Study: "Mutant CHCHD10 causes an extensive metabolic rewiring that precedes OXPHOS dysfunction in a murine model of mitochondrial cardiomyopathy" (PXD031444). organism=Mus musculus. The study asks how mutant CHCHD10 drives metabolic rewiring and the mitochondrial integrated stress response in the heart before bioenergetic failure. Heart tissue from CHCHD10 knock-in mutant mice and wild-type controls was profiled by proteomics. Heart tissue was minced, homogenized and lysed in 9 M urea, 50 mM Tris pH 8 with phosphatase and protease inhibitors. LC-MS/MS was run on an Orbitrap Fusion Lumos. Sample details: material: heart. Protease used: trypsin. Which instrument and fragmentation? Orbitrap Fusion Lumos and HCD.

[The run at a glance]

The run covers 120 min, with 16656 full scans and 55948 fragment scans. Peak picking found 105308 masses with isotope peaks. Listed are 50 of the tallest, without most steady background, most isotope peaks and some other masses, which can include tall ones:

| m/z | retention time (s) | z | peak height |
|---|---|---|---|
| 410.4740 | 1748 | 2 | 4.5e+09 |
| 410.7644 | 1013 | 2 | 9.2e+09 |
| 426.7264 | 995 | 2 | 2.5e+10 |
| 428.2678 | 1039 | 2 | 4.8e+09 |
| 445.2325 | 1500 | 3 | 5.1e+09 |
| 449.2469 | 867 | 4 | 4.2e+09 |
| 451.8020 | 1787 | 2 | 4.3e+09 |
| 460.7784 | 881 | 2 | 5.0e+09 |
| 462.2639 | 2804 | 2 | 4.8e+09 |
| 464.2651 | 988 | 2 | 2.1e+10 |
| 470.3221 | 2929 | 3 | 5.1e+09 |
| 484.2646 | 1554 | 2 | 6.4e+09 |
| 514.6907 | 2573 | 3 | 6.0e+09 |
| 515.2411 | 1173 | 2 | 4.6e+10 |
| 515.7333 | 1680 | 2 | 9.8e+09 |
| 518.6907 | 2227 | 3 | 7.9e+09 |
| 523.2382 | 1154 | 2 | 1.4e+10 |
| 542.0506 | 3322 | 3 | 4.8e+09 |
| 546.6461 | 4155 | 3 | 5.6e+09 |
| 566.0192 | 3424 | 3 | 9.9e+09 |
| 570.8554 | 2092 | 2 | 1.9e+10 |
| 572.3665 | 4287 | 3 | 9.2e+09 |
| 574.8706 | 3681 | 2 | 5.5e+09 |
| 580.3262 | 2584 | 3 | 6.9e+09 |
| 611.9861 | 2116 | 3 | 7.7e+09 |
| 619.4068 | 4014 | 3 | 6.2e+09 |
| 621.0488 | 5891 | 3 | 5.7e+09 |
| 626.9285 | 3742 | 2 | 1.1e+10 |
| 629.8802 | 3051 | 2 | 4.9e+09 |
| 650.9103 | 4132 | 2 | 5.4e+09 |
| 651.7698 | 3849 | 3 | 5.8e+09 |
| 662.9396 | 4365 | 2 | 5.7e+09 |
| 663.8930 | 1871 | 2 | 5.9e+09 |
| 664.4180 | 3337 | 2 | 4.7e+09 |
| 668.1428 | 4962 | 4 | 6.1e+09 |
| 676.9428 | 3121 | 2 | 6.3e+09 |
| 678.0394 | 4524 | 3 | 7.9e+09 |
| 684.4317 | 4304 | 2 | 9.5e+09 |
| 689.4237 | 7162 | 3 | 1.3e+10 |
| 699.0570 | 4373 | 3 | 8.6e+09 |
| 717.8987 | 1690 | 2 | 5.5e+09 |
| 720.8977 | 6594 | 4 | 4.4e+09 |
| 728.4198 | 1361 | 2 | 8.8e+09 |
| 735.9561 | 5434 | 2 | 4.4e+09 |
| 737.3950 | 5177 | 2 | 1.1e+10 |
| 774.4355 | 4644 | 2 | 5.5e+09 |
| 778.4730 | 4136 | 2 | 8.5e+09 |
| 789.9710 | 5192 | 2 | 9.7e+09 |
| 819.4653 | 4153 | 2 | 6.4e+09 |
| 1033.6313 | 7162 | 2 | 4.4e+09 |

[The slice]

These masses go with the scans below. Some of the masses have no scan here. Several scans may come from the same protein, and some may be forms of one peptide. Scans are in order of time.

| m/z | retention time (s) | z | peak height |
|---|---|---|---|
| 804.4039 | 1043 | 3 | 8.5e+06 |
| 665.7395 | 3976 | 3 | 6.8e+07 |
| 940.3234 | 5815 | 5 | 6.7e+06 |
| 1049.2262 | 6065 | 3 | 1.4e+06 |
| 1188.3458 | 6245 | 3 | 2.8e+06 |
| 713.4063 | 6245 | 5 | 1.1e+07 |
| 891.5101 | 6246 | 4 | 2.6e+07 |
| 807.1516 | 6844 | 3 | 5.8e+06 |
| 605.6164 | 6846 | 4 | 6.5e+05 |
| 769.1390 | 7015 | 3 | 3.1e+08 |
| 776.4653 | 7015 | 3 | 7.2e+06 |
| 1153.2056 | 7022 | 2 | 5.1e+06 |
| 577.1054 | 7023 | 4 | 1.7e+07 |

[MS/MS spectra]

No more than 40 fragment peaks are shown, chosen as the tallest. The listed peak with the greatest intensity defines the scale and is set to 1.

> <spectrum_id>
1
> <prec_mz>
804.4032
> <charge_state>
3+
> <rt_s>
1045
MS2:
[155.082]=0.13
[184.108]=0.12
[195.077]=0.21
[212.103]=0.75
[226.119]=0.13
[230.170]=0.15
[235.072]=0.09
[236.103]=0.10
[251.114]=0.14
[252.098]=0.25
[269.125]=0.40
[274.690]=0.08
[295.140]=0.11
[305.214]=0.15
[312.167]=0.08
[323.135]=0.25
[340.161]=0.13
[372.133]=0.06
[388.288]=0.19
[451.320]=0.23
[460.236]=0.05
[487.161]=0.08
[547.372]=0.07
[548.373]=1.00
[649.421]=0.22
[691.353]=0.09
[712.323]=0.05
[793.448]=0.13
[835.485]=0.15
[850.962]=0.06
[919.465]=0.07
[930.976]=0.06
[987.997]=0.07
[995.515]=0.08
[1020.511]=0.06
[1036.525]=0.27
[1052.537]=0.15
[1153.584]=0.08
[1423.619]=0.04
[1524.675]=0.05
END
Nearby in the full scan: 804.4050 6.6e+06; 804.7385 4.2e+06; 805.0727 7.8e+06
Top hit: NPGAPNC(cam)DK(tmtpro)TGC(cam)GETPK(tmtpro)
Match probability: 99%
Identified fragments: y1 (451.320); y2 (548.373); y2(2+) (274.690); y3 (649.421); y5 (835.485); y6 (995.515); y7 (1052.537); y8 (1153.584); y9(2+) (793.448); y10(2+) (850.962); y11(2+) (930.976); y12(2+) (987.997); y13(2+) (1036.525); b2 (212.103); b3 (269.125); b4 (340.161); b2-NH3 (195.077); b3-H2O (251.114); b3-NH3 (252.098); b4-NH3 (323.135); a2 (184.108); a4 (312.167); internal PG (155.082); internal PGA (226.119); internal PNC(cam) (372.133); internal PNC(cam)D (487.161); internal PNC(cam)DK(tmtpro) (919.465); internal PNC(cam)DK(tmtpro)T (1020.511); cleaved tag (305.214)

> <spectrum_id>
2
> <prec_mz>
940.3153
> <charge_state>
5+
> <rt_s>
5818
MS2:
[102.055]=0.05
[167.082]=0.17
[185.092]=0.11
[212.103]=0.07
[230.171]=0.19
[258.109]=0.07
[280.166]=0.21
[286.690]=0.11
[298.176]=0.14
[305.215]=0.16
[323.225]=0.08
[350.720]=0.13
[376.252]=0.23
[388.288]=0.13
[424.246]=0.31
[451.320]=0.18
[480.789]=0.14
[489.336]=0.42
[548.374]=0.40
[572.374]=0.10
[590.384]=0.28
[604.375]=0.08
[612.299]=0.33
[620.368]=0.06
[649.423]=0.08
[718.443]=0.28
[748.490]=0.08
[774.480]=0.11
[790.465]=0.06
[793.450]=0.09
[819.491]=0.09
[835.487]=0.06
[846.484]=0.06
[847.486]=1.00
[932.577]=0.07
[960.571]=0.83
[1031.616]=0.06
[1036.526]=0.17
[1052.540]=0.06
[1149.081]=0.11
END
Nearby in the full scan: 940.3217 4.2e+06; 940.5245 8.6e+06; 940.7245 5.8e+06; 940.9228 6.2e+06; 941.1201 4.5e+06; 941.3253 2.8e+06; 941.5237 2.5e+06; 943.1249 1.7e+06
Compared with scan 1, the neutral mass is about 2286.35 Da heavier. The peaks in common include that scan's y1, y2, y3, y5, y7, y9(2+) and y13(2+).
Top hit: (tmtpro)-AITQELPSLLGSIGLGK(tmtpro)NPGAPNC(cam)DK(tmtpro)TGC(cam)GETPK(tmtpro)
Match probability: 90%
Identified fragments: y1 (451.320); y2 (548.374); y3 (649.423); y5 (835.487); y7 (1052.540); y9(2+) (793.450); y13(2+) (1036.526); y16(2+) (1149.081); b1 (376.252); b2 (489.336); b3 (590.384); b4 (718.443); b5 (847.486); b6 (960.571); b3-H2O (572.374); a5 (819.491); a6 (932.577); internal PS-H2O (167.082); internal PS (185.092); internal NP (212.103); internal QE (258.109); internal LPS-H2O (280.166); internal LPS (298.176); internal GK(tmtpro)N (604.375); imm(E) (102.055); cleaved tag (305.215)

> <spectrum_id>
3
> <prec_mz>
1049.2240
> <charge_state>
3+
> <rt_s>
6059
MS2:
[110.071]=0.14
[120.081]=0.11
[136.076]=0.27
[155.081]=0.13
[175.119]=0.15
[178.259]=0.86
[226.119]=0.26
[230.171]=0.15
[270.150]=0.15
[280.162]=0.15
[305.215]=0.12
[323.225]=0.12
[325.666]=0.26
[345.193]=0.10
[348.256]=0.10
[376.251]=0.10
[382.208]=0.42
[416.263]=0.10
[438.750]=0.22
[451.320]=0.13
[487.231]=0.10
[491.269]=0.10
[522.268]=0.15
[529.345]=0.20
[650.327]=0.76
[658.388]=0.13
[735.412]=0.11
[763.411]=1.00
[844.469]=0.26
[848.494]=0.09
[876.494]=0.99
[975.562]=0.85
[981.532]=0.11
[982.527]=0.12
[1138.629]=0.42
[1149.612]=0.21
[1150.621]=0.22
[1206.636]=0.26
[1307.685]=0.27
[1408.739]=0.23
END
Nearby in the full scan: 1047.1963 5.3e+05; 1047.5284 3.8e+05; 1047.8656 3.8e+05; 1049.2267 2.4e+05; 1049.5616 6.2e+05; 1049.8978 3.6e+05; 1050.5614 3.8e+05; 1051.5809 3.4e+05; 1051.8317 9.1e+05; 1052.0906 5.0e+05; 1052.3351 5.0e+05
Top hit: (tmtpro)-GC(cam)QLLVYPGAFNLTTGPAHWELLQR
Match probability: 99%
Identified fragments: y1 (175.119); y3 (416.263); y4 (529.345); y5 (658.388); y6 (844.469); y7 (981.532); y7(2+) (491.269); y9 (1149.612); y10 (1206.636); y11 (1307.685); y12 (1408.739); b2 (522.268); b3 (650.327); b4 (763.411); b5 (876.494); b6 (975.562); b7 (1138.629); a4 (735.412); a5 (848.494); internal PG (155.081); internal PGA (226.119); internal PGAFN (487.231); imm(H) (110.071); imm(F) (120.081); imm(Y) (136.076); cleaved tag (305.215); y7+i (982.527); y9+i (1150.621)

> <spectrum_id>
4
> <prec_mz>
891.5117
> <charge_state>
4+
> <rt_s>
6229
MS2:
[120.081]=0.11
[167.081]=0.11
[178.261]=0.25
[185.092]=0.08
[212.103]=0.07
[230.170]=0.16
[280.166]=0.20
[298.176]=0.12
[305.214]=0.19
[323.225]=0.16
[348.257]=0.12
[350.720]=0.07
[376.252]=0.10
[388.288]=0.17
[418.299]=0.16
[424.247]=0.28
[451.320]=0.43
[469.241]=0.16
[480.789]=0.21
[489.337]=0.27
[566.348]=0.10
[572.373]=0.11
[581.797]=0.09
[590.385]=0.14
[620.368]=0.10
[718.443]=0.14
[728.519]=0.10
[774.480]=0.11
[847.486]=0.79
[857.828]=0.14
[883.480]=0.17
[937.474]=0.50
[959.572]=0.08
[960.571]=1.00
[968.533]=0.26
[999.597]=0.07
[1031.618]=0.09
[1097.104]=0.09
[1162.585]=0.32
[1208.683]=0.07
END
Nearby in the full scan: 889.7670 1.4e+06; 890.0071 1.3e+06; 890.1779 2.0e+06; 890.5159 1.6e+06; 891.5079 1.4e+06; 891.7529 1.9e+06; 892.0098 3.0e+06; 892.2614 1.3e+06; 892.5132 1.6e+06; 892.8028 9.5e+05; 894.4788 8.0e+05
Against scan 2, the neutral mass is about 1134.52 Da lighter. The peaks in common include that scan's b1, b2, b3, b4, b5, b6 and y1.
Top hit: (tmtpro)-AITQELPSLLGSIGLGK(tmtpro)NPGAPNC(cam)DK(tmtpro)
Match probability: 99%
Identified fragments: y1 (451.320); y2 (566.348); y5 (937.474); y5(2+) (469.241); y8 (1162.585); y8(2+) (581.797); y11(2+) (883.480); y13(2+) (968.533); y16(2+) (1097.104); b1 (376.252); b2 (489.337); b3 (590.385); b4 (718.443); b5 (847.486); b6 (960.571); b3-H2O (572.373); a1 (348.257); internal PS-H2O (167.081); internal PS (185.092); internal NP (212.103); internal LPS-H2O (280.166); internal LPS (298.176); cleaved tag (305.214)

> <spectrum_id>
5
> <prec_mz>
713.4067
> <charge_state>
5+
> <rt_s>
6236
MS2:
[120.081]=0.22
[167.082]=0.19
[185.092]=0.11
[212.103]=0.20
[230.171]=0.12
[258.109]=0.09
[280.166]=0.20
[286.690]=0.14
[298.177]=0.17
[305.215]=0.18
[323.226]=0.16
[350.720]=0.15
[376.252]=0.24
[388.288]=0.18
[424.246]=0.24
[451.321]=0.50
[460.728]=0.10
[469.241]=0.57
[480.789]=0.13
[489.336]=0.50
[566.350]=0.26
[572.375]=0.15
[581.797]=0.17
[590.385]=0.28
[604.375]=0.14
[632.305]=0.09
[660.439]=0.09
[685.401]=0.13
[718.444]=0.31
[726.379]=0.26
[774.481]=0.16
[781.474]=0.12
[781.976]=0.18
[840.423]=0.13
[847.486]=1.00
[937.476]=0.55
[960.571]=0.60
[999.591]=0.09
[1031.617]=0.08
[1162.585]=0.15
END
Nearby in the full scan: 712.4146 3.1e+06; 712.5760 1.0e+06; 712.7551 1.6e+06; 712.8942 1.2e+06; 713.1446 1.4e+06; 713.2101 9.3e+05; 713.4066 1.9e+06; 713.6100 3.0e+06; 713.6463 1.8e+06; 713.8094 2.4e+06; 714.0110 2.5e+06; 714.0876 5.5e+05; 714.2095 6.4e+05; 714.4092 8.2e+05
Same neutral mass as scan 4, in a different charge state and at about the same time. Shared peaks include that scan's b5, b6, y1, y2, y5, y5(2+), y8 and y8(2+).
Top hit: (tmtpro)-AITQELPSLLGSIGLGK(tmtpro)NPGAPNC(cam)DK(tmtpro)
Match probability: 90%
Identified fragments: y1 (451.321); y2 (566.350); y3 (726.379); y4 (840.423); y5 (937.476); y5(2+) (469.241); y8 (1162.585); y8(2+) (581.797); b1 (376.252); b2 (489.336); b3 (590.385); b4 (718.444); b5 (847.486); b6 (960.571); y5-NH3(2+) (460.728); b3-H2O (572.375); internal PS-H2O (167.082); internal PS (185.092); internal NP (212.103); internal QE (258.109); internal LPS-H2O (280.166); internal LPS (298.177); internal GK(tmtpro)N (604.375); internal GLGK(tmtpro) (660.439); cleaved tag (305.215)

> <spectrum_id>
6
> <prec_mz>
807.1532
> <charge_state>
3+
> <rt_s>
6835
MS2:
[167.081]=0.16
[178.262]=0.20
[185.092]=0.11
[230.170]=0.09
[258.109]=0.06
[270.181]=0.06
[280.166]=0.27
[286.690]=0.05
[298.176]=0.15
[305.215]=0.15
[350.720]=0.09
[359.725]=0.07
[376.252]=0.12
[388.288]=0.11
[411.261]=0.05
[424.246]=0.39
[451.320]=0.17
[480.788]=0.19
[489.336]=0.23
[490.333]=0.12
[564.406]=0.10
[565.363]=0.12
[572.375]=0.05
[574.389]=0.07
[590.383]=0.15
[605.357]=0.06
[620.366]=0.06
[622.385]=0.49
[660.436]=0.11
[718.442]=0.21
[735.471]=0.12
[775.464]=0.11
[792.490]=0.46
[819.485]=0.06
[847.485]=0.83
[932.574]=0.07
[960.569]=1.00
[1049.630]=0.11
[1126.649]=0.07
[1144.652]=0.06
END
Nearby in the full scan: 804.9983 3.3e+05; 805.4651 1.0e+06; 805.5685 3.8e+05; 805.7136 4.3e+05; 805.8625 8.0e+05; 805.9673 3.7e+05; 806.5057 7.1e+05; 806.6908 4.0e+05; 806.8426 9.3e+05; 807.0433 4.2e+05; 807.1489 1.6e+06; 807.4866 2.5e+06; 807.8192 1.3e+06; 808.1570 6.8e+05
Against scan 5, this peptide measures about 1143.56 Da lighter. Recurring here: scan 5's b1, b2, b3, b4, b5 and b6.
Top hit: (tmtpro)-AITQELPSLLGSIGLGK(tmtpro)N
Match probability: 99%
Identified fragments: y2 (565.363); y3 (622.385); y4 (735.471); y5 (792.490); y8 (1049.630); b1 (376.252); b2 (489.336); b3 (590.383); b4 (718.442); b5 (847.485); b6 (960.569); b8 (1144.652); y3-NH3 (605.357); y4-NH3(2+) (359.725); y5-NH3 (775.464); b3-H2O (572.375); b8-H2O (1126.649); a5 (819.485); a6 (932.574); internal PS-H2O (167.081); internal PS (185.092); internal QE (258.109); internal LPS-H2O (280.166); internal LPS (298.176); internal LPSL (411.261); internal GK(tmtpro) (490.333); internal GLGK(tmtpro) (660.436); cleaved tag (305.215)

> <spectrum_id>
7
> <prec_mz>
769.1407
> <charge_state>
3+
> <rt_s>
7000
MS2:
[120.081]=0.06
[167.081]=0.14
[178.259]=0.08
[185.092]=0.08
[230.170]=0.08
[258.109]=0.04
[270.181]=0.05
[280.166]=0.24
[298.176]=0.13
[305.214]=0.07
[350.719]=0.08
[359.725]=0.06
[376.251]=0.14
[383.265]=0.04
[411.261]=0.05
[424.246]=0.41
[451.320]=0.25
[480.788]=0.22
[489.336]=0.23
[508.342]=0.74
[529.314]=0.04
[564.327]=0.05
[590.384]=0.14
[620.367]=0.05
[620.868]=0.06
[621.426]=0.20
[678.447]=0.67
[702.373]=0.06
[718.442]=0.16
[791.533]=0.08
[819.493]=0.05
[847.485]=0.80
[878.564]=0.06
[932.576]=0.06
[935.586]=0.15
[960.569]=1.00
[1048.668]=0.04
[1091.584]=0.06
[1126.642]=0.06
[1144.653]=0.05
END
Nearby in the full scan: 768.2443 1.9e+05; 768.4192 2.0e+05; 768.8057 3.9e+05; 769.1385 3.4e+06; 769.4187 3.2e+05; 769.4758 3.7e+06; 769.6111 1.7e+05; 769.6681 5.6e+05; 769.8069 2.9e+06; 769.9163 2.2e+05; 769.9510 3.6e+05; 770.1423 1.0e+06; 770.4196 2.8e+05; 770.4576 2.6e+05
Relative to scan 6, the neutral mass is about 114.04 Da lighter. The peaks in common include scan 6's b1, b2, b3, b4, b5, b6 and b8. Shifted by that mass: that scan's y2 to 451.320 (y1 here), y3 to 508.342 (y2 here), y4 to 621.426 (y3 here), y5 to 678.447 (y4 here), y8 to 935.586 (y7 here).
Top hit: (tmtpro)-AITQELPSLLGSIGLGK(tmtpro)
Match probability: 99%
Identified fragments: y1 (451.320); y2 (508.342); y3 (621.426); y4 (678.447); y5 (791.533); y6 (878.564); y7 (935.586); y8 (1048.668); b1 (376.251); b2 (489.336); b3 (590.384); b4 (718.442); b5 (847.485); b6 (960.569); b8 (1144.653); b8-H2O (1126.642); a5 (819.493); a6 (932.576); internal PS-H2O (167.081); internal PS (185.092); internal QE (258.109); internal LPS-H2O (280.166); internal LPS (298.176); internal LPSL (411.261); cleaved tag (305.214)

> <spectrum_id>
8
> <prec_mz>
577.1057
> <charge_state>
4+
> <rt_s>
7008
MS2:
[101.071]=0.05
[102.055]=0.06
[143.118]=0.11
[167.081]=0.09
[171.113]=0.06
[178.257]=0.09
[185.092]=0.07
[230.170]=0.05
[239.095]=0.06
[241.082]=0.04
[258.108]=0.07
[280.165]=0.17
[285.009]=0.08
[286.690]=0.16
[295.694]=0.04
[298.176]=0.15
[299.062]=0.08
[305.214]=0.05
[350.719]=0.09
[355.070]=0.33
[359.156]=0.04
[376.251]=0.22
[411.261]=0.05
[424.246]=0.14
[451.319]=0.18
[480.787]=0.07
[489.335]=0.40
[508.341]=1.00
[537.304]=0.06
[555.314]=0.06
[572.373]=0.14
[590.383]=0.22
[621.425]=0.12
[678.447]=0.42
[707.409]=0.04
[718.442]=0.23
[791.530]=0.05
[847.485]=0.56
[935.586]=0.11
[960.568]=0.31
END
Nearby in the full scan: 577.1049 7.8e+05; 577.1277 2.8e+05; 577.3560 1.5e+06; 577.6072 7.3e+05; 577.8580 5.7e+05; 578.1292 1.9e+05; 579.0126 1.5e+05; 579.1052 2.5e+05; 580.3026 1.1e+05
The same neutral mass as scan 7, in a different charge state and at about the same time. Shared peaks include that scan's b5, b6, y1, y2, y3, y4, y5 and y7.
Top hit: (tmtpro)-AITQELPSLLGSIGLGK(tmtpro)
Match probability: 99%
Identified fragments: y1 (451.319); y2 (508.341); y3 (621.425); y4 (678.447); y5 (791.530); y7 (935.586); b1 (376.251); b2 (489.335); b3 (590.383); b4 (718.442); b5 (847.485); b6 (960.568); b3-H2O (572.373); internal LG-CO (143.118); internal PS-H2O (167.081); internal LG (171.113); internal PS (185.092); internal QE (258.108); internal LPS-H2O (280.165); internal LPS (298.176); internal TQE (359.156); internal LPSL (411.261); internal PSLLGS (555.314); imm(Q) (101.071); imm(E) (102.055); cleaved tag (305.214)

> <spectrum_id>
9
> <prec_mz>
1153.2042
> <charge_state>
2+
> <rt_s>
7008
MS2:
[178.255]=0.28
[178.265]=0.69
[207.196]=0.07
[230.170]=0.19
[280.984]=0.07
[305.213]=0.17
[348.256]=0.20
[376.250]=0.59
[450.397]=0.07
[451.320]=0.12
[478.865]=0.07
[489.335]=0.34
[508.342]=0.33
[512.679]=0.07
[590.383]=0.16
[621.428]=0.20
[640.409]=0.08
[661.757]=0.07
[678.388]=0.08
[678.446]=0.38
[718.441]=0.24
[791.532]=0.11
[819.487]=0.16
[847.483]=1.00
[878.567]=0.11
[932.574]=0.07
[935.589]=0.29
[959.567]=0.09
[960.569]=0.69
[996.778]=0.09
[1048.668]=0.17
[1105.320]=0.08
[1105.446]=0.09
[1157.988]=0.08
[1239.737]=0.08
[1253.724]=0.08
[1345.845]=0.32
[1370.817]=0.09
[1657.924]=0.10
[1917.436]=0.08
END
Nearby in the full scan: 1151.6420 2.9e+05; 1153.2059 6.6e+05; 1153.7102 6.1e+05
The same neutral mass as scan 8, at another charge and at about the same time. Shared peaks include that scan's b5, b6, y1, y2, y3, y4, y5 and y7.
Top hit: (tmtpro)-AITQELPSLLGSIGLGK(tmtpro)
Match probability: 99%
Identified fragments: y1 (451.320); y2 (508.342); y3 (621.428); y4 (678.446); y5 (791.532); y6 (878.567); y7 (935.589); y8 (1048.668); y11 (1345.845); b1 (376.250); b2 (489.335); b3 (590.383); b4 (718.441); b5 (847.483); b6 (960.569); b10 (1370.817); b9-H2O (1239.737); a1 (348.256); a5 (819.487); a6 (932.574); cleaved tag (305.213)

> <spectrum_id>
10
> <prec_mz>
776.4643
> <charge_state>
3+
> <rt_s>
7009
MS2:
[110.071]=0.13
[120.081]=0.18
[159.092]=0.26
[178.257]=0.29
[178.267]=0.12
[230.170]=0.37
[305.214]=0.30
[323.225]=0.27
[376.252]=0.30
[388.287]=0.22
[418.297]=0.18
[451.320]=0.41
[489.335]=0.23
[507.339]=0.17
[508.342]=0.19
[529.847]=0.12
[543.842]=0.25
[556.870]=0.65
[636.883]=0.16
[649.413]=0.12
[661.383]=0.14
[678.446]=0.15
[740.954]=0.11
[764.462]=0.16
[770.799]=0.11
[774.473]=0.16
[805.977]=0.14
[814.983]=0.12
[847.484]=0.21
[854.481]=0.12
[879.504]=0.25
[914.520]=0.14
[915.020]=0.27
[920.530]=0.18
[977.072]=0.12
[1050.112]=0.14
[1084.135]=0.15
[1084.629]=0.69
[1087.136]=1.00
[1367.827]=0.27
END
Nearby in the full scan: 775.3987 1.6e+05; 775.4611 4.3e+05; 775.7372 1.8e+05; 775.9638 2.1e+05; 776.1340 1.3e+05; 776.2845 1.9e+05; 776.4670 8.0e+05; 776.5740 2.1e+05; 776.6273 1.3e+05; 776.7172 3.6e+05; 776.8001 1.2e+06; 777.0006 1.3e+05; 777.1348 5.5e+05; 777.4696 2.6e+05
Top hit: unassigned

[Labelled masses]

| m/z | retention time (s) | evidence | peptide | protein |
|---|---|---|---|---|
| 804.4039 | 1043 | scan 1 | NPGAPNC(cam)DK(tmtpro)TGC(cam)GETPK(tmtpro) | Srl |
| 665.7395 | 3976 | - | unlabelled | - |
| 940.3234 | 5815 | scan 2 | (tmtpro)-AITQELPSLLGSIGLGK(tmtpro)NPGAPNC(cam)DK(tmtpro)TGC(cam)GETPK(tmtpro) | Srl |
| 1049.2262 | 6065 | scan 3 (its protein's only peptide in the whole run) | (tmtpro)-GC(cam)QLLVYPGAFNLTTGPAHWELLQR | Nit2 (rests on one peptide) |
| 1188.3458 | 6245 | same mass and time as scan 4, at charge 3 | (tmtpro)-AITQELPSLLGSIGLGK(tmtpro)NPGAPNC(cam)DK(tmtpro) | Srl |
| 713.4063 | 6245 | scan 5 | (tmtpro)-AITQELPSLLGSIGLGK(tmtpro)NPGAPNC(cam)DK(tmtpro) | Srl |
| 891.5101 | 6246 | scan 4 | (tmtpro)-AITQELPSLLGSIGLGK(tmtpro)NPGAPNC(cam)DK(tmtpro) | Srl |
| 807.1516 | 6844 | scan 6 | (tmtpro)-AITQELPSLLGSIGLGK(tmtpro)N | Srl |
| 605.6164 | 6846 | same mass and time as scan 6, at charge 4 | (tmtpro)-AITQELPSLLGSIGLGK(tmtpro)N | Srl |
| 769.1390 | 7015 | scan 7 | (tmtpro)-AITQELPSLLGSIGLGK(tmtpro) | Srl |
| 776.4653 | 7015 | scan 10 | unlabelled | - |
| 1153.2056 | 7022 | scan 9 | (tmtpro)-AITQELPSLLGSIGLGK(tmtpro) | Srl |
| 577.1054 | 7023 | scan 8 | (tmtpro)-AITQELPSLLGSIGLGK(tmtpro) | Srl |

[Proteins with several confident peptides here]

- Scans 1, 2, 4, 5, 6, 7, 8 and 9: 5 peptides of Sarcalumenin (Srl, Q7TQ48). These scans cover residues 433-466 of its 472 residues.